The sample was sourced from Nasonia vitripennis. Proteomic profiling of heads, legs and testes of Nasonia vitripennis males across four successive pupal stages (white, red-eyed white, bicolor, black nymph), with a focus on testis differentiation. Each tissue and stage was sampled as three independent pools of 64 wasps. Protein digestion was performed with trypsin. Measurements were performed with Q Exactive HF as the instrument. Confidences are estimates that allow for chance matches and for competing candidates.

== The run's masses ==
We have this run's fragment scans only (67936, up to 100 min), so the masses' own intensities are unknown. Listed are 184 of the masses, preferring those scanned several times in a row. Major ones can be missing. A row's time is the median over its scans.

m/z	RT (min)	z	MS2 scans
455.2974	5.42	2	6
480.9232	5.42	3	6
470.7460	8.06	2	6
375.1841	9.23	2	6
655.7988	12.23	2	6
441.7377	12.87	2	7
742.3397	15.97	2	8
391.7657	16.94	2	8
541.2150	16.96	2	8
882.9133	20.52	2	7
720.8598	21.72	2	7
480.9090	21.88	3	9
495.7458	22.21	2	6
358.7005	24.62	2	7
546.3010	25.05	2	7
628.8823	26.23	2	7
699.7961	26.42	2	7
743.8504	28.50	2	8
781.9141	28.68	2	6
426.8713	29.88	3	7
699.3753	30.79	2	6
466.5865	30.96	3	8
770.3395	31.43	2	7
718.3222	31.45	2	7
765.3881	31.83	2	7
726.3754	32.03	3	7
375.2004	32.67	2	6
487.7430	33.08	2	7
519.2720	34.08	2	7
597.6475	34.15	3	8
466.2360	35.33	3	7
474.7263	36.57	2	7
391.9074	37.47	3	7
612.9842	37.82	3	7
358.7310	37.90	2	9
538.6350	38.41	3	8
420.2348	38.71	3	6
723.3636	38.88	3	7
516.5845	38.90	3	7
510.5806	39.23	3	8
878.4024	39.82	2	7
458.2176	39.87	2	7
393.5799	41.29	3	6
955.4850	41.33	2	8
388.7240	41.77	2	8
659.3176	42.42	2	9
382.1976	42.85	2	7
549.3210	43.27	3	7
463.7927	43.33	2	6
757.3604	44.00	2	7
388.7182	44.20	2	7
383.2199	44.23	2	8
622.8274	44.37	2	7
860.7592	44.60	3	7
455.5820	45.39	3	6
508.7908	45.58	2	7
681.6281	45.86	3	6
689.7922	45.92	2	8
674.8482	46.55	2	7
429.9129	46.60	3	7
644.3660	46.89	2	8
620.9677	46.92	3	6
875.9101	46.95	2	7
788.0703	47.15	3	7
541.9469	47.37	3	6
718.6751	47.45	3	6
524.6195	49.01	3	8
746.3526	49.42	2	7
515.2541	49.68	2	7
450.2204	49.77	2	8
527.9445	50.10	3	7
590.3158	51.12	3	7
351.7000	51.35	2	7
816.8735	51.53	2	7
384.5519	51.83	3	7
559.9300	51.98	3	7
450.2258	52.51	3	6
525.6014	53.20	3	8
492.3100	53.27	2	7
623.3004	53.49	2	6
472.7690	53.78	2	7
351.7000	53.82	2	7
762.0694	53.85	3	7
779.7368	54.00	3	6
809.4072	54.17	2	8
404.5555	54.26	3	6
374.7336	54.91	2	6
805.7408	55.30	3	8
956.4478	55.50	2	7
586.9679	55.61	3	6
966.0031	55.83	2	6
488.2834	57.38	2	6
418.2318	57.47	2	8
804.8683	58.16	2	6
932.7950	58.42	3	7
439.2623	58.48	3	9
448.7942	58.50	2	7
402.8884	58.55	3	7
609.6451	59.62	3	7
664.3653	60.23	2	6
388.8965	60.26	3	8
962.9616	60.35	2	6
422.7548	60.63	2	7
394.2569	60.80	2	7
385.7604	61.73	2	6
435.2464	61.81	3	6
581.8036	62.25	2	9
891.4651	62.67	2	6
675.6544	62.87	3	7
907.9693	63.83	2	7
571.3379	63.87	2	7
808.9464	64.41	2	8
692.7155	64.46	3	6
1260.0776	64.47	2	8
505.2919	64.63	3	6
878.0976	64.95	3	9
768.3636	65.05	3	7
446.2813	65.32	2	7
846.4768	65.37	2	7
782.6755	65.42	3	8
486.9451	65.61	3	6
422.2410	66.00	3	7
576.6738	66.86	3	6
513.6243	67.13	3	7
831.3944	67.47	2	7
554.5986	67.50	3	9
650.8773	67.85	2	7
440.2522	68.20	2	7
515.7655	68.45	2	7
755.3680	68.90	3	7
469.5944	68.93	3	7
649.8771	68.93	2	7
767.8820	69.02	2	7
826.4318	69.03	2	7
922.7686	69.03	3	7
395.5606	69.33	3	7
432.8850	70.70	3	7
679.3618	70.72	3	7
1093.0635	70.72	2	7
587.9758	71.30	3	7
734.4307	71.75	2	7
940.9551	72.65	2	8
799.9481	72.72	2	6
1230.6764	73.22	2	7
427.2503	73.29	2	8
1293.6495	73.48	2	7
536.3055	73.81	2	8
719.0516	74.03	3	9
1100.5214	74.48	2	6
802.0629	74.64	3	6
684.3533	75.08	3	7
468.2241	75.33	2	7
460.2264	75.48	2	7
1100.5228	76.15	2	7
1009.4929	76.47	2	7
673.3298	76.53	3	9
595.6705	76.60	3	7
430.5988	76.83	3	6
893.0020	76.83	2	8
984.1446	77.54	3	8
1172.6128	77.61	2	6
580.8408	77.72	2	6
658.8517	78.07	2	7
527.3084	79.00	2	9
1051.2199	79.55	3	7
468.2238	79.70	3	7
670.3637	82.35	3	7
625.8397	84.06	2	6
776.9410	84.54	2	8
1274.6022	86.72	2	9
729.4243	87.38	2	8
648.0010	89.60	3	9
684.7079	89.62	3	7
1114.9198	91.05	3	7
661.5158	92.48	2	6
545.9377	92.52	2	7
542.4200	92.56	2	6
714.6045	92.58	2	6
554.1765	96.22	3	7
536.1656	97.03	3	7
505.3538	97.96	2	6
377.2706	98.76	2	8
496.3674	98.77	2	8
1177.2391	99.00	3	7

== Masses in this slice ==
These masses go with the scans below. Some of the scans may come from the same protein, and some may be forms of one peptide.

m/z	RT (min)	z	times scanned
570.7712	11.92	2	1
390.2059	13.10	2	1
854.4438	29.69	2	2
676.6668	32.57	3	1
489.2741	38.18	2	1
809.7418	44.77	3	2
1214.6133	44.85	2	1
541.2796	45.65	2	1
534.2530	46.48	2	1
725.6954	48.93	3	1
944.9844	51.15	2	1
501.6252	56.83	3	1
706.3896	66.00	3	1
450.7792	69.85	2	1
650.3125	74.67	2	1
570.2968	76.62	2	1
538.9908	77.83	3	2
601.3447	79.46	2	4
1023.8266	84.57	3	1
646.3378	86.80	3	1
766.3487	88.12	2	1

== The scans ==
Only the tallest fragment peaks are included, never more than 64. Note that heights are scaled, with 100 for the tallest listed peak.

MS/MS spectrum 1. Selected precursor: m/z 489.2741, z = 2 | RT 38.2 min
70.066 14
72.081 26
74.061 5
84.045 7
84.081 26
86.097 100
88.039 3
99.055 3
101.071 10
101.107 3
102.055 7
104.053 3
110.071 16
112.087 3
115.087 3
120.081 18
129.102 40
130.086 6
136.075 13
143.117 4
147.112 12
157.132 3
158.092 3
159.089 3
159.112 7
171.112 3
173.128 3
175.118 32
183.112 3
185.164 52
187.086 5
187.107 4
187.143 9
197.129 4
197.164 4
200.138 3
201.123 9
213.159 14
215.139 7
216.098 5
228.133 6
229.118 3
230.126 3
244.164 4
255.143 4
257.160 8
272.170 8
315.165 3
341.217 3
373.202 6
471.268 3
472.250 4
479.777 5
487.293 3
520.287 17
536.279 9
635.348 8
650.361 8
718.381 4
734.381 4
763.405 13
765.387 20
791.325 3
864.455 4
Peak labels:
m/z 175.118: y1
m/z 487.293: y4
m/z 650.361: y5
m/z 765.387: y6
m/z 864.455: y7
m/z 213.159: b2
m/z 158.092: y1-17
m/z 185.164: a2
m/z 72.081: immonium V
m/z 84.045: immonium Q-17
m/z 86.097: immonium L/I
m/z 88.039: immonium D
m/z 101.071: immonium Q
m/z 112.087: immonium R-17
m/z 136.075: immonium Y
Matches: {"IVDYQIAR": 0.99}
Protein: CHK kinase-like domain-containing protein (A0A7M7Q4H9)

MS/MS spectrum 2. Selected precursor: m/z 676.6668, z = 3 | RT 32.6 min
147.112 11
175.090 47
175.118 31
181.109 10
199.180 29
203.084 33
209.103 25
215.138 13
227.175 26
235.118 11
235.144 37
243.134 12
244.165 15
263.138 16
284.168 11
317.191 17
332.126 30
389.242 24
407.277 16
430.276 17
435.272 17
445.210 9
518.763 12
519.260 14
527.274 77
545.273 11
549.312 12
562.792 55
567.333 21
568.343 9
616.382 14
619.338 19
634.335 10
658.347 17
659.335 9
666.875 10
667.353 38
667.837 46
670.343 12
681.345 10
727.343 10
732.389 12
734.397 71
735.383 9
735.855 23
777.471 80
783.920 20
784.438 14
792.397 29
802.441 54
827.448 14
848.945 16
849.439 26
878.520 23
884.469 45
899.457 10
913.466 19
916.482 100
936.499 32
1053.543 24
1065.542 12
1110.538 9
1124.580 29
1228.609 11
Peak labels:
m/z 147.112: y1
m/z 936.499: y8
m/z 1065.542: y9
m/z 1228.609: y10
m/z 735.855: y12^2
m/z 792.397: y13^2
m/z 848.945: y14^2
m/z 913.466: y15^2
m/z 203.084: b2
m/z 332.126: b3
m/z 445.210: b4
m/z 727.343: y12-17^2
m/z 175.090: a2
Matches: {"AMEIINQYEPNKHNAQK": 0.90}
Protein: 1-phosphatidylinositol 4,5-bisphosphate phosphodiesterase (A0A7M7INR7)
Probably co-isolated: LLAHNGEINTLR (2+, m/z 675.88): y1 175.118, b2 227.175, b4 435.272, b5 549.312, y7 802.441, y8 916.482, y9 1053.543, y10 1124.580

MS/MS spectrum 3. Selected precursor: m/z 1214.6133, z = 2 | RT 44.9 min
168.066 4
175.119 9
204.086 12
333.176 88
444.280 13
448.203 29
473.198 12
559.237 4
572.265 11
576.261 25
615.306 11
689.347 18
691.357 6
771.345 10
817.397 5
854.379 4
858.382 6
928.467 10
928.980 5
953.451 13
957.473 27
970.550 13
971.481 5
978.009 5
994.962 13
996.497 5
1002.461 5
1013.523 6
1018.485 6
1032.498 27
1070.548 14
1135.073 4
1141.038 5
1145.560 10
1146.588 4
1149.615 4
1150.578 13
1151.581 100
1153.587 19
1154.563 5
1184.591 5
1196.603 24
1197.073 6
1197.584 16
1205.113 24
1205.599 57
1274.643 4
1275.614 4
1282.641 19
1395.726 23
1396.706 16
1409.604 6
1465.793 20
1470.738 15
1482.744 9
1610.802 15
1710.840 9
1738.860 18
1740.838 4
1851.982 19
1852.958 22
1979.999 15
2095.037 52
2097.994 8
Peak labels:
m/z 333.176: y3
m/z 448.203: y4
m/z 576.261: y5
m/z 689.347: y6
m/z 817.397: y7
m/z 1032.498: y9
m/z 1145.560: y10
m/z 1274.643: y11
m/z 1470.738: y13
m/z 928.467: y16^2
m/z 978.009: y17^2
m/z 1013.523: y18^2
m/z 1070.548: y19^2
m/z 1135.073: y20^2
m/z 473.198: b5
m/z 572.265: b6
m/z 957.473: b9
m/z 1153.587: b11
m/z 1282.641: b12
m/z 1395.726: b13
m/z 1482.744: b14
m/z 1610.802: b15
m/z 1738.860: b16
m/z 1851.982: b17
m/z 1979.999: b18
m/z 2095.037: b19
m/z 1141.038: b21^2
m/z 559.237: y5-17
m/z 1710.840: y15-17
m/z 1205.113: parent-18^2
m/z 1205.599: parent-17^2
Matches: {"SAENAVQTRPVEISQQLQDGEK picked at isotope +1": 0.99}
Protein: 1-phosphatidylinositol 4,5-bisphosphate phosphodiesterase (A0A7M7INR7)

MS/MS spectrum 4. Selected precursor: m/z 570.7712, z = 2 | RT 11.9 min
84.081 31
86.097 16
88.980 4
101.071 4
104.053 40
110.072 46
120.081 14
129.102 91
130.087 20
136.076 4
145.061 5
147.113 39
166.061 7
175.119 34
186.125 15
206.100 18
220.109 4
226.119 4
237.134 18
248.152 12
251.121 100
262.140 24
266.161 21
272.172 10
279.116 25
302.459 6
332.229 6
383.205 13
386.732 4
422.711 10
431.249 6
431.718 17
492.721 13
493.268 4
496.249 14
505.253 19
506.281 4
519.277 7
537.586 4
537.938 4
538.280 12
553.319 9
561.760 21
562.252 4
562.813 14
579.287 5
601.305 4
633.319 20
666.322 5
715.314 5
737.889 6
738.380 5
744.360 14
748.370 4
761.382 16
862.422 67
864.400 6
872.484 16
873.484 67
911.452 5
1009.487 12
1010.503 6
Peak labels:
m/z 147.113: y1
m/z 262.140: y2
m/z 519.277: y4
m/z 633.319: y5
m/z 761.382: y6
m/z 862.422: y7
m/z 431.718: y7^2
m/z 1009.487: y8
m/z 505.253: y8^2
m/z 279.116: b2
m/z 129.102: y1-18
m/z 130.087: y1-17
m/z 744.360: y6-17
m/z 422.711: y7-18^2
m/z 496.249: y8-18^2
m/z 251.121: a2
m/z 561.760: parent-18^2
m/z 562.252: parent-17^2
m/z 84.081: immonium K-17
m/z 101.071: immonium Q
m/z 104.053: immonium M
m/z 120.081: immonium F
Matches: {"MFTQNKEDK": 0.99}
Protein: 1-phosphatidylinositol 4,5-bisphosphate phosphodiesterase (A0A7M7INR7)

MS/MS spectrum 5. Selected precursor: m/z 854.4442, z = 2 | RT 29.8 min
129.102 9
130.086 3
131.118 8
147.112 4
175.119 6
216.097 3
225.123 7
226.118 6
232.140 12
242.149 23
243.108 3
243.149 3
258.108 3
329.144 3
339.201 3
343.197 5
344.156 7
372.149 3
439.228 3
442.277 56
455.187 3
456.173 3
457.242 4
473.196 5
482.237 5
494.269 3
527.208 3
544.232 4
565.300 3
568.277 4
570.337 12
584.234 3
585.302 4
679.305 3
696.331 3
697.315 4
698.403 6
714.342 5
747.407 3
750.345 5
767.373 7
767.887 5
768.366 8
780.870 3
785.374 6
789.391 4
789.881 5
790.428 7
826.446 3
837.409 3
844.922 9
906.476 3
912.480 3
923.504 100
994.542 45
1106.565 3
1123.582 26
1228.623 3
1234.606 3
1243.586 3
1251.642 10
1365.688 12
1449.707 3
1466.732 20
Peak labels:
m/z 175.119: y1
m/z 232.140: y2
m/z 442.277: y4
m/z 570.337: y5
m/z 826.446: y7
m/z 923.504: y8
m/z 994.542: y9
m/z 1123.582: y10
m/z 1251.642: y11
m/z 1365.688: y12
m/z 1466.732: y13
m/z 242.149: b2
m/z 343.197: b3
m/z 457.242: b4
m/z 585.302: b5
m/z 714.342: b6
m/z 785.374: b7
m/z 906.476: y8-17
m/z 1106.565: y10-17
m/z 1234.606: y11-17
m/z 1449.707: y13-17
m/z 789.391: y14-17^2
m/z 225.123: b2-17
m/z 439.228: b4-18
m/z 568.277: b5-17
m/z 696.331: b6-18
m/z 697.315: b6-17
m/z 767.373: b7-18
m/z 216.097: internal TN
m/z 226.118: internal PQ
m/z 243.108: internal NQ
m/z 258.108: internal QE
m/z 329.144: internal QEA
m/z 339.201: internal QPL
m/z 344.156: internal QTN
m/z 372.149: internal NQE
m/z 473.196: internal TNQE
m/z 482.237: internal PQQQ
Matches: {"LQTNQEAPQQQPLGR": 0.99}
Protein: LsmAD domain-containing protein (A0A7M7QW75)

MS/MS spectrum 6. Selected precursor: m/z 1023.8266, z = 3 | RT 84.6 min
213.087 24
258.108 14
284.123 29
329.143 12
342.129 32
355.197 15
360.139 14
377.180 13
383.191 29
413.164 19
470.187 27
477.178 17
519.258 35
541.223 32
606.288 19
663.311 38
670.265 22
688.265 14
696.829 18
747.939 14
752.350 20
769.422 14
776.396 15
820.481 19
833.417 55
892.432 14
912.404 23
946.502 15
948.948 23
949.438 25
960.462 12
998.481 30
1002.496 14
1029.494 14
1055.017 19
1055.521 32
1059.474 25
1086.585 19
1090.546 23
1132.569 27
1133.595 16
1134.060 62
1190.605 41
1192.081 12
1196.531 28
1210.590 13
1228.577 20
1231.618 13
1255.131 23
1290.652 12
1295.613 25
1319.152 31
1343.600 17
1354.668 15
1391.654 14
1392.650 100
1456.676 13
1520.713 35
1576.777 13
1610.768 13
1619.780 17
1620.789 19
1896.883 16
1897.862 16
Peak labels:
m/z 912.404: y8
m/z 1059.474: y9
m/z 1196.531: y10
m/z 1295.613: y11
m/z 1392.650: y12
m/z 696.829: y12^2
m/z 1520.713: y13
m/z 1619.780: y14
m/z 1896.883: y16
m/z 948.948: y16^2
m/z 998.481: y17^2
m/z 1055.017: y18^2
m/z 1090.546: y19^2
m/z 1134.060: y20^2
m/z 1190.605: y21^2
m/z 1255.131: y22^2
m/z 1290.652: y23^2
m/z 1319.152: y24^2
m/z 1354.668: y25^2
m/z 360.139: b3
m/z 752.350: y13-17^2
m/z 213.087: b2-18
m/z 342.129: b3-18
m/z 413.164: b4-18
m/z 470.187: b5-18
m/z 541.223: b6-18
m/z 670.265: b7-18
m/z 258.108: internal EAG
m/z 329.143: internal EAGA
m/z 377.180: internal VNY
m/z 1055.521: y18^2 isotope
m/z 1620.789: y14 isotope
Matches: {"ETEAGAEISALVNYVQPVHFSSFESAER picked at isotope +2": 0.99}
Protein: 1-phosphatidylinositol 4,5-bisphosphate phosphodiesterase (A0A7M7INR7)

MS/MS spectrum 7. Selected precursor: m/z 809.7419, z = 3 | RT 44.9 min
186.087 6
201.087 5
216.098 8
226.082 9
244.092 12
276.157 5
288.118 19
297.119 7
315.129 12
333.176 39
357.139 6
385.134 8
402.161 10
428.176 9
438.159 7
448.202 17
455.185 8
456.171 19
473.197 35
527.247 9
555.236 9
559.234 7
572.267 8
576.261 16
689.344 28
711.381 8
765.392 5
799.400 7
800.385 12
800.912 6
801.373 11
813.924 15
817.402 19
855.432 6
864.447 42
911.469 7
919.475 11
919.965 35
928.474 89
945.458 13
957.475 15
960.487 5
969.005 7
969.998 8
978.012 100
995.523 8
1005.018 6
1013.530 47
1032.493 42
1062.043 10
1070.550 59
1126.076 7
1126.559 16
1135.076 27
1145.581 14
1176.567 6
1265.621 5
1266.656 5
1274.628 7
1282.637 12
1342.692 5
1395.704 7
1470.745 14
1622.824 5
Peak labels:
m/z 276.157: y2
m/z 333.176: y3
m/z 448.202: y4
m/z 576.261: y5
m/z 689.344: y6
m/z 817.402: y7
m/z 945.458: y8
m/z 1032.493: y9
m/z 1145.581: y10
m/z 1274.628: y11
m/z 1470.745: y13
m/z 813.924: y14^2
m/z 864.447: y15^2
m/z 928.474: y16^2
m/z 978.012: y17^2
m/z 1013.530: y18^2
m/z 1070.550: y19^2
m/z 1135.076: y20^2
m/z 288.118: b3
m/z 402.161: b4
m/z 473.197: b5
m/z 572.267: b6
m/z 801.373: b8
m/z 957.475: b9
m/z 1282.637: b12
m/z 559.234: y5-17
m/z 919.475: y16-18^2
m/z 919.965: y16-17^2
m/z 969.005: y17-18^2
m/z 1005.018: y18-17^2
m/z 1062.043: y19-17^2
m/z 1126.076: y20-18^2
m/z 1126.559: y20-17^2
m/z 385.134: b4-17
m/z 455.185: b5-18
m/z 456.171: b5-17
m/z 555.236: b6-17
m/z 186.087: internal NA
m/z 201.087: internal AE
m/z 216.098: internal SQ
m/z 226.082: internal EN-18
m/z 244.092: internal EN
m/z 297.119: internal AEN-18
m/z 315.129: internal AEN
Matches: {"SAENAVQTRPVEISQQLQDGEK": 0.99}
Protein: 1-phosphatidylinositol 4,5-bisphosphate phosphodiesterase (A0A7M7INR7)

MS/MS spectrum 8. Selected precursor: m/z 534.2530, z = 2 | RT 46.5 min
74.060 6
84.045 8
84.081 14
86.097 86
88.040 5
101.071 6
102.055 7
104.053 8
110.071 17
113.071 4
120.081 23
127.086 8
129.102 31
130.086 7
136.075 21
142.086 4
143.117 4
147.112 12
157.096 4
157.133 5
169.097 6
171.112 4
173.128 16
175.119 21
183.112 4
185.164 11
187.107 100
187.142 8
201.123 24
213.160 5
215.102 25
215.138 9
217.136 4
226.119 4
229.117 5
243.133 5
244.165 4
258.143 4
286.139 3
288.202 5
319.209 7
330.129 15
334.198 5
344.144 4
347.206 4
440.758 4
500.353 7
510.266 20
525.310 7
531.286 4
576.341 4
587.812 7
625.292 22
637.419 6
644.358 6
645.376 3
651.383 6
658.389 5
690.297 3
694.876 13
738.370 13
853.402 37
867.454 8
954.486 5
Peak labels:
m/z 175.119: y1
m/z 347.206: y3
m/z 510.266: y4
m/z 625.292: y5
m/z 738.370: y6
m/z 853.402: y7
m/z 215.102: b2
m/z 330.129: b3
m/z 88.040: a1
m/z 187.107: a2
m/z 201.123: internal DL-28
m/z 229.117: internal DL
m/z 344.144: internal DLD
m/z 74.060: immonium T
m/z 86.097: immonium L/I
m/z 136.075: immonium Y
Matches: {"DVDLDYATR": 0.99}
Protein: LsmAD domain-containing protein (A0A7M7QW75)

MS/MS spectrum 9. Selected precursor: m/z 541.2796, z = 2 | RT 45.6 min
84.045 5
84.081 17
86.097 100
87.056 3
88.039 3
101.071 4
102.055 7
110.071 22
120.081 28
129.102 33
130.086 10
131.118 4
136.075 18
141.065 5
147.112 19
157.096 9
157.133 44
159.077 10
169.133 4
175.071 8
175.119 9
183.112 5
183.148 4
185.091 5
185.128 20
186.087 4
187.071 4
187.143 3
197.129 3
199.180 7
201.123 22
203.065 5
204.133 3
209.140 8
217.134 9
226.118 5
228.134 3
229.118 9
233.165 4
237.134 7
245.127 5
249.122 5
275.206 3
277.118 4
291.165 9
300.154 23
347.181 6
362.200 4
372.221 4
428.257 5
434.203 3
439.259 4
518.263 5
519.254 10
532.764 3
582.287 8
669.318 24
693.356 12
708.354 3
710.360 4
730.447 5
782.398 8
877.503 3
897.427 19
Peak labels:
m/z 147.112: y1
m/z 204.133: y2
m/z 291.165: y3
m/z 362.200: y4
m/z 582.287: y6
m/z 669.318: y7
m/z 782.398: y8
m/z 897.427: y9
m/z 185.128: b2
m/z 300.154: b3
m/z 129.102: y1-18
m/z 130.086: y1-17
m/z 157.133: a2
m/z 532.764: parent-17^2
m/z 141.065: internal AS-18
m/z 159.077: internal AS
m/z 183.112: internal IS-18
m/z 201.123: internal IS
m/z 229.118: internal LD
m/z 84.081: immonium K-17
m/z 86.097: immonium L/I
m/z 88.039: immonium D
m/z 136.075: immonium Y
Matches: {"ALDISGYASGK": 0.99}
Protein: 1-phosphatidylinositol 4,5-bisphosphate phosphodiesterase (A0A7M7INR7)

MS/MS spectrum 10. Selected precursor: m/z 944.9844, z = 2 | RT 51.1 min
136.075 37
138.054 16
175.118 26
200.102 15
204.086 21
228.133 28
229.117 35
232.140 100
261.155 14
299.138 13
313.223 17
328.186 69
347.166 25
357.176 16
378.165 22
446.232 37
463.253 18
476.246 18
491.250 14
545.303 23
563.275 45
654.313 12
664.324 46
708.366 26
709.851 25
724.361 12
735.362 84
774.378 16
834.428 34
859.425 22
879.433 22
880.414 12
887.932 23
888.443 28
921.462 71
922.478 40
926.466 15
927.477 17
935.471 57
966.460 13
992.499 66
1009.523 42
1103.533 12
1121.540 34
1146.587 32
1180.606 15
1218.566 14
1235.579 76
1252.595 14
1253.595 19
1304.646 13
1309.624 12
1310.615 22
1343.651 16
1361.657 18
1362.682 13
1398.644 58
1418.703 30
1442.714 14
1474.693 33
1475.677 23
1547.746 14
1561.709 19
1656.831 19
Peak labels:
m/z 175.118: y1
m/z 232.140: y2
m/z 347.166: y3
m/z 446.232: y4
m/z 545.303: y5
m/z 708.366: y6
m/z 1009.523: y9
m/z 1146.587: y10
m/z 1304.646: y12
m/z 1361.657: y13
m/z 1418.703: y14
m/z 709.851: y14^2
m/z 1547.746: y15
m/z 774.378: y15^2
m/z 859.425: y17^2
m/z 887.932: y18^2
m/z 228.133: b3
m/z 879.433: b10
m/z 966.460: b11
m/z 1180.606: b13
m/z 1343.651: b14
m/z 1442.714: b15
m/z 1656.831: b17
m/z 992.499: y9-17
m/z 724.361: b9-18
m/z 935.471: parent-18^2
m/z 357.176: internal GGLE
m/z 136.075: immonium Y
Matches: {"IGGLEGGGTHSTLYVVDGR picked at isotope +1": 0.99}
Protein: N-acetyl-D-glucosamine kinase (100122843, A0A7M7LJR5)

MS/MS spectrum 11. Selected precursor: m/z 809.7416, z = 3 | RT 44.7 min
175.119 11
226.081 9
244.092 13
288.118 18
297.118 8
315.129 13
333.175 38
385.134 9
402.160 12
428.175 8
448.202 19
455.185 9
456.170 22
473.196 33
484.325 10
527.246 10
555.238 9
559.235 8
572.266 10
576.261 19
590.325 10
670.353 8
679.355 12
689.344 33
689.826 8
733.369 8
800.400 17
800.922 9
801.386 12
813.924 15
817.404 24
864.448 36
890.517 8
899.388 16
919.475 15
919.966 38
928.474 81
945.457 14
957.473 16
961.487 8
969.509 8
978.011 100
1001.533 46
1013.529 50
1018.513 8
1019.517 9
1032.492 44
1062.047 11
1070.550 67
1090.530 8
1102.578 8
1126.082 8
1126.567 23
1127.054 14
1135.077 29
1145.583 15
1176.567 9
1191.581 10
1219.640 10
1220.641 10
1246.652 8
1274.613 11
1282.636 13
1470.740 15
The same precursor as scan 7 and at about the same time. The peaks in common include that scan's y13, y14^2, y15^2, y16^2, y17^2, y18^2, y19^2 and y20^2.
Peak labels:
m/z 333.175: y3
m/z 448.202: y4
m/z 576.261: y5
m/z 689.344: y6
m/z 817.404: y7
m/z 945.457: y8
m/z 1032.492: y9
m/z 1145.583: y10
m/z 1274.613: y11
m/z 1470.740: y13
m/z 813.924: y14^2
m/z 864.448: y15^2
m/z 928.474: y16^2
m/z 978.011: y17^2
m/z 1013.529: y18^2
m/z 1070.550: y19^2
m/z 1135.077: y20^2
m/z 288.118: b3
m/z 402.160: b4
m/z 473.196: b5
m/z 572.266: b6
m/z 957.473: b9
m/z 1282.636: b12
m/z 559.235: y5-17
m/z 919.475: y16-18^2
m/z 919.966: y16-17^2
m/z 1062.047: y19-17^2
m/z 1126.567: y20-17^2
m/z 385.134: b4-17
m/z 455.185: b5-18
m/z 456.170: b5-17
m/z 555.238: b6-17
m/z 733.369: b14-17^2
m/z 226.081: internal EN-18
m/z 244.092: internal EN
m/z 297.118: internal AEN-18
m/z 315.129: internal AEN
Matches: {"SAENAVQTRPVEISQQLQDGEK": 0.99}
Protein: 1-phosphatidylinositol 4,5-bisphosphate phosphodiesterase (A0A7M7INR7)

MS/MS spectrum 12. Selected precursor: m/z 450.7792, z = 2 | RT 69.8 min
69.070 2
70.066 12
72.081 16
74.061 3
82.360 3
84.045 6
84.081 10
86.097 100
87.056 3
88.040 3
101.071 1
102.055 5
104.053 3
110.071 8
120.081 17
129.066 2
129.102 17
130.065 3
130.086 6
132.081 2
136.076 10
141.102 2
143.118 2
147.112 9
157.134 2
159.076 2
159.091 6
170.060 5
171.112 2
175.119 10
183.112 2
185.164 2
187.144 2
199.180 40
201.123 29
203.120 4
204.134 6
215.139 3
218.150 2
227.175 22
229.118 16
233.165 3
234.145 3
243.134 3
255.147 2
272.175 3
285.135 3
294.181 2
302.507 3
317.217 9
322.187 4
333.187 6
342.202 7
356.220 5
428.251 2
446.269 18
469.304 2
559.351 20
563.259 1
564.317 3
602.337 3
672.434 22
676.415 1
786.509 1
Peak labels:
m/z 175.119: y1
m/z 333.187: y3
m/z 446.269: y4
m/z 559.351: y5
m/z 672.434: y6
m/z 229.118: b2
m/z 342.202: b3
m/z 88.040: a1
m/z 201.123: a2
m/z 159.076: internal AS
m/z 199.180: internal IL-28
m/z 227.175: internal IL
m/z 86.097: immonium L/I
Matches: {"DILLLASR": 0.99}
Protein: Tetratricopeptide repeat protein 37 (A0A7M6UF77)

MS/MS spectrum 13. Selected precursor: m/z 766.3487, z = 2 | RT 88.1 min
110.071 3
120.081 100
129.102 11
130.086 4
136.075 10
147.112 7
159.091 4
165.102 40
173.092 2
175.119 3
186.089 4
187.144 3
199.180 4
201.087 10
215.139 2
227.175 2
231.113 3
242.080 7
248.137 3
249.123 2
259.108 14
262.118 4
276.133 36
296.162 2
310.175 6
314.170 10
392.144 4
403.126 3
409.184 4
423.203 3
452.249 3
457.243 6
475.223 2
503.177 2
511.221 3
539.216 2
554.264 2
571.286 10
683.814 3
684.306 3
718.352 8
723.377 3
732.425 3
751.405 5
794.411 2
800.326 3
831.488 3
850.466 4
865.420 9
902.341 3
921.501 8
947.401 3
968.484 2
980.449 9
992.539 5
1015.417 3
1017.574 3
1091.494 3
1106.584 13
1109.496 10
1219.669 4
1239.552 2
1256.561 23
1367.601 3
Peak labels:
m/z 147.112: y1
m/z 310.175: y2
m/z 457.243: y3
m/z 571.286: y4
m/z 718.352: y5
m/z 865.420: y6
m/z 980.449: y7
m/z 1109.496: y8
m/z 1256.561: y9
m/z 276.133: b2
m/z 423.203: b3
m/z 129.102: y1-18
m/z 130.086: y1-17
m/z 554.264: y4-17
m/z 1367.601: y10-17
m/z 683.814: y10-18^2
m/z 684.306: y10-17^2
m/z 259.108: b2-17
m/z 248.137: a2
m/z 262.118: internal FN
m/z 392.144: internal FED
m/z 409.184: internal FFN
m/z 539.216: internal FEDF
m/z 120.081: immonium F
m/z 136.075: immonium Y
Matches: {"FQFEDFFNFYK": 0.99}
Protein: 1-phosphatidylinositol 4,5-bisphosphate phosphodiesterase (A0A7M7INR7)
Probably co-isolated: EALINAAVDALSAFK (2+, m/z 766.92): b2 201.087, b3 314.170, y4 452.249, y8 850.466, y9 921.501, y10 992.539, y11 1106.584, y12 1219.669

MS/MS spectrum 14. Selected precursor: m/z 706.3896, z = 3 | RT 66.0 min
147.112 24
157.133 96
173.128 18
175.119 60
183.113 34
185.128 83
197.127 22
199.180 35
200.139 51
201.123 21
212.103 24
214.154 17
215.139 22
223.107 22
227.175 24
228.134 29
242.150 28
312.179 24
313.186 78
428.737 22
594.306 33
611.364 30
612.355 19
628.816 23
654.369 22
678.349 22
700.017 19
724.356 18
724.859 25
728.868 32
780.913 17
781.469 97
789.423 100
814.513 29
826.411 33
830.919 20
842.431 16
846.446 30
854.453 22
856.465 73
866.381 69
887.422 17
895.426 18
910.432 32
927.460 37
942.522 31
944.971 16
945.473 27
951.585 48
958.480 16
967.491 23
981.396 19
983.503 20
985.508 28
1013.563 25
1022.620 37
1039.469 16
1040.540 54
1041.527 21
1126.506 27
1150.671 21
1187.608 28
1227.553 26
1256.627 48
Peak labels:
m/z 175.119: y1
m/z 312.179: y2
m/z 611.364: y5
m/z 781.469: y7
m/z 951.585: y9
m/z 1022.620: y10
m/z 1150.671: y11
m/z 789.423: y15^2
m/z 846.446: y16^2
m/z 185.128: b2
m/z 313.186: b3
m/z 967.491: b9
m/z 780.913: y15-17^2
m/z 157.133: a2
m/z 228.134: internal GIG
m/z 242.150: internal AGI
Matches: {"ALQINPNSEQAGIGLSLVHR": 0.99}
Protein: Tetratricopeptide repeat protein 37 (A0A7M6UF77)

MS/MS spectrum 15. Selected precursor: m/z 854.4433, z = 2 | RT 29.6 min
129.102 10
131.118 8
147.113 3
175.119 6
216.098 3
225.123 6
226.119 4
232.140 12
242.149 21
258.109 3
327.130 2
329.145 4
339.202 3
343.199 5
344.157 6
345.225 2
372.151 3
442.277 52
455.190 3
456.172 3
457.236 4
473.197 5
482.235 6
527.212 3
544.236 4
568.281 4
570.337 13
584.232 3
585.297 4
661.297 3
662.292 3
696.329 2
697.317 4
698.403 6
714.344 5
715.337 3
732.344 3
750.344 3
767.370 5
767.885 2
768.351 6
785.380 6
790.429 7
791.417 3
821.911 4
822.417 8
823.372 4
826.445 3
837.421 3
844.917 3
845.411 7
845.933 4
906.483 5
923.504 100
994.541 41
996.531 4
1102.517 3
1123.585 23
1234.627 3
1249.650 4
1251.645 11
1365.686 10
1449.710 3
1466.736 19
Same precursor as scan 5 and at about the same time. Shared peaks include scan 5's y5, y7, y8, y9, y10, y11, y12 and y13.
Peak labels:
m/z 175.119: y1
m/z 232.140: y2
m/z 345.225: y3
m/z 442.277: y4
m/z 570.337: y5
m/z 826.445: y7
m/z 923.504: y8
m/z 994.541: y9
m/z 1123.585: y10
m/z 1251.645: y11
m/z 1365.686: y12
m/z 1466.736: y13
m/z 242.149: b2
m/z 343.199: b3
m/z 457.236: b4
m/z 585.297: b5
m/z 714.344: b6
m/z 785.380: b7
m/z 906.483: y8-17
m/z 1234.627: y11-17
m/z 1449.710: y13-17
m/z 225.123: b2-17
m/z 696.329: b6-18
m/z 697.317: b6-17
m/z 767.370: b7-18
m/z 768.351: b7-17
m/z 845.933: parent-17^2
m/z 216.098: internal TN
m/z 226.119: internal PQ
m/z 258.109: internal QE
m/z 329.145: internal QEA
m/z 339.202: internal QPL
m/z 344.157: internal QTN
m/z 372.151: internal NQE
m/z 473.197: internal TNQE
m/z 482.235: internal PQQQ
Matches: {"LQTNQEAPQQQPLGR": 0.99}
Protein: LsmAD domain-containing protein (A0A7M7QW75)

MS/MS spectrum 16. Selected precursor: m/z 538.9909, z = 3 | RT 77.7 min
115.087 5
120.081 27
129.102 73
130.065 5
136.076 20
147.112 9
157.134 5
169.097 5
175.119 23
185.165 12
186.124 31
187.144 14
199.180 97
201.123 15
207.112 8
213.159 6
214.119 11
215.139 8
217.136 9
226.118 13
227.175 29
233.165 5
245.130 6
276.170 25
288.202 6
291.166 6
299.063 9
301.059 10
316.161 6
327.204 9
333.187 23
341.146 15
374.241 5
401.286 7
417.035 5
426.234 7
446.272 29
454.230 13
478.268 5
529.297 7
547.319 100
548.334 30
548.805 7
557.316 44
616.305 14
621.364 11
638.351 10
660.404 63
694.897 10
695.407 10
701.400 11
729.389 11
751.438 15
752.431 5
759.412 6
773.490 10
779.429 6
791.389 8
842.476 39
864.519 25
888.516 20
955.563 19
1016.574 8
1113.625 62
Peak labels:
m/z 175.119: y1
m/z 333.187: y3
m/z 446.272: y4
m/z 547.319: y5
m/z 660.404: y6
m/z 773.490: y7
m/z 888.516: y8
m/z 1016.574: y9
m/z 1113.625: y10
m/z 557.316: y10^2
m/z 621.364: y11^2
m/z 694.897: y12^2
m/z 751.438: y13^2
m/z 227.175: b2
m/z 374.241: b3
m/z 842.476: b7
m/z 955.563: b8
m/z 316.161: y3-17
m/z 548.805: y10-17^2
m/z 199.180: a2
m/z 187.144: internal IT-28
m/z 201.123: internal LS
m/z 215.139: internal IT
m/z 226.118: internal PQ
m/z 276.170: internal FK
m/z 341.146: internal PQD
m/z 454.230: internal PQDI
m/z 120.081: immonium F
Matches: {"LIFKPQDIITLSAR": 0.99}
Protein: LsmAD domain-containing protein (A0A7M7QW75)

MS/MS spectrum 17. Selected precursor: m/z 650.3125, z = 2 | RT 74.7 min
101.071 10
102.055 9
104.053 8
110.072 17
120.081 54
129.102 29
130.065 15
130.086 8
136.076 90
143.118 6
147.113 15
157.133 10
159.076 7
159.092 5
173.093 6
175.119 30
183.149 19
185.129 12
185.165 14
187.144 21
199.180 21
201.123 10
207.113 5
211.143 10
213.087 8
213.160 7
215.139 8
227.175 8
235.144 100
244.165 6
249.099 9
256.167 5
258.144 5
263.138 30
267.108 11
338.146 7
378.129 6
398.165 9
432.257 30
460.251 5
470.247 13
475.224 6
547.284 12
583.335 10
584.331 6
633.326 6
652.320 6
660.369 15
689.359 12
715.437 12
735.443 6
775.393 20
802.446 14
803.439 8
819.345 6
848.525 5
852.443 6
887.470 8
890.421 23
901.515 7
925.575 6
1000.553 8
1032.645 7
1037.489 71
Peak labels:
m/z 175.119: y1
m/z 432.257: y4
m/z 547.284: y5
m/z 660.369: y6
m/z 775.393: y7
m/z 890.421: y8
m/z 1037.489: y9
m/z 263.138: b2
m/z 235.144: a2
m/z 201.123: internal LS
m/z 258.144: internal GLS
m/z 378.129: internal FDD
m/z 120.081: immonium F
m/z 136.076: immonium Y
Matches: {"YVFDDLDGLSR": 0.99}
Protein: N-acetyl-D-glucosamine kinase (100122843, A0A7M7LJR5)

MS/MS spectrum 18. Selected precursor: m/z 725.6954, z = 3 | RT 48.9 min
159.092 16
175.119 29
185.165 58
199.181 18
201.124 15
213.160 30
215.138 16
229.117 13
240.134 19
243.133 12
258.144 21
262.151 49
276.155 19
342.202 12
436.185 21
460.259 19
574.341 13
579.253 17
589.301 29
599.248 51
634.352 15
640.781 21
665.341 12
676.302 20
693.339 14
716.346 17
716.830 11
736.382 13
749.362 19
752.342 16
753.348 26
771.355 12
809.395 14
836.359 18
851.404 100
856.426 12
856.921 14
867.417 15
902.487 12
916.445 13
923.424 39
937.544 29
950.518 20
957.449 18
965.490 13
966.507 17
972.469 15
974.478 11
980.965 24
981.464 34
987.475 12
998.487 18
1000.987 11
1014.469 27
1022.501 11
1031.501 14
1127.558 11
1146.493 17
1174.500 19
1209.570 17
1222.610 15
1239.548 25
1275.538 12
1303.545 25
Peak labels:
m/z 175.119: y1
m/z 460.259: y8^2
m/z 589.301: y10^2
m/z 974.478: y17^2
m/z 998.487: b9
m/z 1000.987: b18^2
m/z 902.487: y8-17
m/z 981.464: b9-17
m/z 1239.548: b11-17
Matches: {"ARLELENGDEEERFAAVAR": 0.90}
Protein: LsmAD domain-containing protein (A0A7M7QW75)
Probably co-isolated: FRDVFADYC[Carbamidomethyl]EK (2+, m/z 725.33): y2 276.155, y3 436.185, y4 599.248, b5 665.341, b6 736.382, b7 851.404, b8 1014.469, b9 1174.500, b10 1303.545

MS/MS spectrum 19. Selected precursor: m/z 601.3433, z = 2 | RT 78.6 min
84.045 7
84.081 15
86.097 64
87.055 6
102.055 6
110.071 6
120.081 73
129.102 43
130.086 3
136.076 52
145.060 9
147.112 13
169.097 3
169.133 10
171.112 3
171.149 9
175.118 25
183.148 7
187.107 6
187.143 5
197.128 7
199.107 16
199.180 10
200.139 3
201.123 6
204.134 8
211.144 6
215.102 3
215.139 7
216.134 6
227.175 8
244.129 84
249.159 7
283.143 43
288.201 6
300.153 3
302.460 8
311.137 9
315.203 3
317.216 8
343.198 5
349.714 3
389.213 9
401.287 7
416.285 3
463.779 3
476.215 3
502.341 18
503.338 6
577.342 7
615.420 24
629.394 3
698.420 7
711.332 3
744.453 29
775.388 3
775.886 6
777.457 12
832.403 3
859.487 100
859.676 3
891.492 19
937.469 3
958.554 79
Peak labels:
m/z 175.118: y1
m/z 288.201: y2
m/z 401.287: y3
m/z 502.341: y4
m/z 615.420: y5
m/z 744.453: y6
m/z 859.487: y7
m/z 958.554: y8
m/z 145.060: b2
m/z 244.129: b3
m/z 343.198: b4
m/z 216.134: a3
m/z 315.203: a4
m/z 187.107: internal VD-28
m/z 187.143: internal LT-28
m/z 197.128: internal LT-18
m/z 199.180: internal LL-28
m/z 215.102: internal VD
m/z 215.139: internal LT
m/z 227.175: internal LL
m/z 84.045: immonium E-18
m/z 86.097: immonium L/I
m/z 102.055: immonium E
Matches: {"SGVVDELTLLR": 0.99}
Protein: N-acetyl-D-glucosamine kinase (100122843, A0A7M7LJR5)
Probably co-isolated: FYFDNVVLGK (2+, m/z 601.32): y1 147.112, y2 204.134, b2 311.137, y3 317.216, y4 416.285, y6 629.394, y8 891.492

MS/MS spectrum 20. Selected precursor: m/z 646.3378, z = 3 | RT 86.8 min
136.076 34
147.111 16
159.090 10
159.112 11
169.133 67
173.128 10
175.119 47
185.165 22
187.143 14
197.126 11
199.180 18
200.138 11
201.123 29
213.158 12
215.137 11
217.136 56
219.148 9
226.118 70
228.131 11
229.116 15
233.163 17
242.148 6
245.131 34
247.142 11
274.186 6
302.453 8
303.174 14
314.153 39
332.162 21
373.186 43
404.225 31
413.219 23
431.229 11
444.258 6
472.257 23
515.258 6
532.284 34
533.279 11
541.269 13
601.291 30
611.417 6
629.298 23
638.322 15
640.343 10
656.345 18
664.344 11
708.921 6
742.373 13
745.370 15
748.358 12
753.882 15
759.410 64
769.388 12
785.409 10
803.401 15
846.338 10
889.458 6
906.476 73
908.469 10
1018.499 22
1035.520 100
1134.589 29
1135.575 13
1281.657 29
Peak labels:
m/z 175.119: y1
m/z 303.174: y2
m/z 404.225: y3
m/z 532.284: y4
m/z 759.410: y6
m/z 906.476: y7
m/z 1035.520: y8
m/z 1134.589: y9
m/z 1281.657: y10
m/z 753.882: y12^2
m/z 245.131: b2
m/z 332.162: b3
m/z 431.229: b4
m/z 656.345: b6
m/z 515.258: y4-17
m/z 629.298: y5-17
m/z 889.458: y7-17
m/z 1018.499: y8-17
m/z 745.370: y12-17^2
m/z 314.153: b3-18
m/z 413.219: b4-18
m/z 217.136: a2
m/z 169.133: internal VP-28
m/z 197.126: internal VP
m/z 201.123: internal VE-28
m/z 219.148: internal FV-28
m/z 226.118: internal PQ
m/z 229.116: internal VE
m/z 247.142: internal FV
m/z 373.186: internal PQF
m/z 472.257: internal VPQF
Matches: {"LMSVPQFVEFLNQTQR": 0.99}
Protein: 1-phosphatidylinositol 4,5-bisphosphate phosphodiesterase (A0A7M7INR7)

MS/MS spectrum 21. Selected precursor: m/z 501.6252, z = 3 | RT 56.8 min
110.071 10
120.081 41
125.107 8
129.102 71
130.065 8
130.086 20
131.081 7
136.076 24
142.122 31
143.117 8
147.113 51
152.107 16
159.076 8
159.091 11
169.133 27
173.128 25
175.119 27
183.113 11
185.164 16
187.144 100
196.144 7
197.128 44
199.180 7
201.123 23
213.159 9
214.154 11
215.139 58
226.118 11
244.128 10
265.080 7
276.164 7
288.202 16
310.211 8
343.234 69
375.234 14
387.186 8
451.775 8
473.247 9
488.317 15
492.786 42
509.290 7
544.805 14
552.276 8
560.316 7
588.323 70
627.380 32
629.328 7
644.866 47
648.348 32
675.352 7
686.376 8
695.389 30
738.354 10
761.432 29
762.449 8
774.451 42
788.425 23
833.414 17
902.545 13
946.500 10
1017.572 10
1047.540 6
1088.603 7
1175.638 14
Peak labels:
m/z 147.113: y1
m/z 343.234: y3
m/z 627.380: y6
m/z 774.451: y7
m/z 902.545: y8
m/z 451.775: y8^2
m/z 1017.572: y9
m/z 509.290: y9^2
m/z 1088.603: y10
m/z 544.805: y10^2
m/z 1175.638: y11
m/z 588.323: y11^2
m/z 644.866: y12^2
m/z 695.389: y13^2
m/z 215.139: b2
m/z 1047.540: b10
m/z 129.102: y1-18
m/z 130.086: y1-17
m/z 686.376: y13-18^2
m/z 197.128: b2-18
m/z 310.211: b3-18
m/z 187.144: a2
m/z 131.081: internal SA-28
m/z 159.076: internal SA
m/z 173.128: internal LS-28
m/z 183.113: internal LS-18
m/z 201.123: internal LS
m/z 244.128: internal DK
m/z 387.186: internal LSAD
m/z 120.081: immonium F
Matches: {"LTLSADKFGNIPVK": 0.99}
Protein: 1-phosphatidylinositol 4,5-bisphosphate phosphodiesterase (A0A7M7INR7)
Probably co-isolated: QLLC[Carbamidomethyl]LVTR (2+, m/z 501.79): y1 175.119, y2 276.164, y3 375.234, y4 488.317, y5 648.348, y6 761.432

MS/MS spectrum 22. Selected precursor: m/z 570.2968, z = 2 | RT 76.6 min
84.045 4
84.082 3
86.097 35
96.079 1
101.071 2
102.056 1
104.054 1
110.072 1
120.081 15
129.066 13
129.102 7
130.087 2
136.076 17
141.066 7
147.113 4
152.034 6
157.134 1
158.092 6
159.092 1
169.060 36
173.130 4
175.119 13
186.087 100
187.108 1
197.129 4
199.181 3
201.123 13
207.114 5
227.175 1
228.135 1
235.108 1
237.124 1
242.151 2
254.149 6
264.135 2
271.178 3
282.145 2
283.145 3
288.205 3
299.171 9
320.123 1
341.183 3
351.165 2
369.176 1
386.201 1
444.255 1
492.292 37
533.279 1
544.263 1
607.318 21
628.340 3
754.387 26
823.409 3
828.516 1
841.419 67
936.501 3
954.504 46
Peak labels:
m/z 175.119: y1
m/z 288.205: y2
m/z 492.292: y4
m/z 607.318: y5
m/z 754.387: y6
m/z 841.419: y7
m/z 954.504: y8
m/z 186.087: b2
m/z 299.171: b3
m/z 386.201: b4
m/z 823.409: y7-18
m/z 936.501: y8-18
m/z 169.060: b2-17
m/z 282.145: b3-17
m/z 369.176: b4-17
m/z 158.092: a2
m/z 271.178: a3
m/z 173.130: internal LS-28
m/z 201.123: internal LS
m/z 207.114: internal SF-28
m/z 235.108: internal SF
m/z 242.151: internal QL
m/z 320.123: internal FDG
m/z 84.045: immonium Q-17
m/z 86.097: immonium L/I
m/z 101.071: immonium Q
m/z 120.081: immonium F
Matches: {"GQLSFDGFLR": 0.99}
Protein: 1-phosphatidylinositol 4,5-bisphosphate phosphodiesterase (A0A7M7INR7)

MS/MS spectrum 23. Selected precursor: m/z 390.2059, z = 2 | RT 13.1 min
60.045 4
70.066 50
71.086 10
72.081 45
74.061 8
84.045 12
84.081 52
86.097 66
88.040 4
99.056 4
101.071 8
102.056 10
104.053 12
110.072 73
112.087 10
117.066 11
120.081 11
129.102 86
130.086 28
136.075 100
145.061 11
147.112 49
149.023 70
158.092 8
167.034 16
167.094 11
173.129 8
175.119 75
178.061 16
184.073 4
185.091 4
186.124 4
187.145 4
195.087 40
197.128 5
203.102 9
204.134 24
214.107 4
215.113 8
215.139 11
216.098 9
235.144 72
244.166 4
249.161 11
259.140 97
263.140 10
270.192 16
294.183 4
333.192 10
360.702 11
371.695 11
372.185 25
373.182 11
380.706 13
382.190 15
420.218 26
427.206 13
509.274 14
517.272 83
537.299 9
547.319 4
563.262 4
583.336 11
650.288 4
Peak labels:
m/z 175.119: y1
m/z 333.192: y3
m/z 420.218: y4
m/z 517.272: y5
m/z 259.140: y5^2
m/z 263.140: b2
m/z 158.092: y1-17
m/z 235.144: a2
m/z 60.045: immonium S
m/z 70.066: immonium P
m/z 72.081: immonium V
m/z 74.061: immonium T
m/z 112.087: immonium R-17
m/z 136.075: immonium Y
Matches: {"VYPSGTR": 0.95}
Protein: 1-phosphatidylinositol 4,5-bisphosphate phosphodiesterase (A0A7M7INR7)

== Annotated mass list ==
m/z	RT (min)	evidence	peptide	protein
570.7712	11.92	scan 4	MFTQNKEDK	1-phosphatidylinositol 4,5-bisphosphate phosphodiesterase (A0A7M7INR7)
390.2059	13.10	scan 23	VYPSGTR	1-phosphatidylinositol 4,5-bisphosphate phosphodiesterase (A0A7M7INR7)
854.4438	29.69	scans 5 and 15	LQTNQEAPQQQPLGR	LsmAD domain-containing protein (A0A7M7QW75)
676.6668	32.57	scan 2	AMEIINQYEPNKHNAQK	1-phosphatidylinositol 4,5-bisphosphate phosphodiesterase (A0A7M7INR7)
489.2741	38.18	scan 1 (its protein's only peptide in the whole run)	IVDYQIAR	CHK kinase-like domain-containing protein (A0A7M7Q4H9) (rests on one peptide)
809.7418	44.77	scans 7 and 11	SAENAVQTRPVEISQQLQDGEK	1-phosphatidylinositol 4,5-bisphosphate phosphodiesterase (A0A7M7INR7)
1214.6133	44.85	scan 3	SAENAVQTRPVEISQQLQDGEK picked at isotope +1	1-phosphatidylinositol 4,5-bisphosphate phosphodiesterase (A0A7M7INR7)
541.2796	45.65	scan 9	ALDISGYASGK	1-phosphatidylinositol 4,5-bisphosphate phosphodiesterase (A0A7M7INR7)
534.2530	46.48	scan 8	DVDLDYATR	LsmAD domain-containing protein (A0A7M7QW75)
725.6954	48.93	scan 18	ARLELENGDEEERFAAVAR	LsmAD domain-containing protein (A0A7M7QW75)
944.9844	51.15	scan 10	IGGLEGGGTHSTLYVVDGR picked at isotope +1	N-acetyl-D-glucosamine kinase (A0A7M7LJR5)
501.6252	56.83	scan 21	LTLSADKFGNIPVK	1-phosphatidylinositol 4,5-bisphosphate phosphodiesterase (A0A7M7INR7)
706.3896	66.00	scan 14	ALQINPNSEQAGIGLSLVHR	Tetratricopeptide repeat protein 37 (A0A7M6UF77)
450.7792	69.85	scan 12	DILLLASR	Tetratricopeptide repeat protein 37 (A0A7M6UF77)
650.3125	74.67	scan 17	YVFDDLDGLSR	N-acetyl-D-glucosamine kinase (A0A7M7LJR5)
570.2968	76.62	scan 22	GQLSFDGFLR	1-phosphatidylinositol 4,5-bisphosphate phosphodiesterase (A0A7M7INR7)
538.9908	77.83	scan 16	LIFKPQDIITLSAR	LsmAD domain-containing protein (A0A7M7QW75)
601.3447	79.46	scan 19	SGVVDELTLLR	N-acetyl-D-glucosamine kinase (A0A7M7LJR5)
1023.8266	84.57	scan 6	ETEAGAEISALVNYVQPVHFSSFESAER picked at isotope +2	1-phosphatidylinositol 4,5-bisphosphate phosphodiesterase (A0A7M7INR7)
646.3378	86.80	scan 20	LMSVPQFVEFLNQTQR	1-phosphatidylinositol 4,5-bisphosphate phosphodiesterase (A0A7M7INR7)
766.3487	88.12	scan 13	FQFEDFFNFYK	1-phosphatidylinositol 4,5-bisphosphate phosphodiesterase (A0A7M7INR7)

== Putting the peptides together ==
- Scans 2, 3, 4, 6, 7, 9, 11, 13, 20, 21, 22 and 23: 10 peptides of 1-phosphatidylinositol 4,5-bisphosphate phosphodiesterase (A0A7M7INR7). These scans cover residues 6-27, 159-172, 177-185, 191-201, 210-220, 243-258, 275-301, 592-619 and 656-662 of its 1278 residues.
- Scans 5, 8, 15, 16 and 18: 4 peptides of LsmAD domain-containing protein (A0A7M7QW75). These scans cover residues 97-119, 224-242 and 495-509 of its 913 residues.
- Scans 10, 17 and 19: 3 peptides of N-acetyl-D-glucosamine kinase (100122843, A0A7M7LJR5). These scans cover residues 25-43, 186-196 and 310-320 of its 402 residues.
- Scans 12 and 14: 2 peptides of Tetratricopeptide repeat protein 37 (A0A7M6UF77). These scans cover residues 504-523 and 741-748 of its 1302 residues.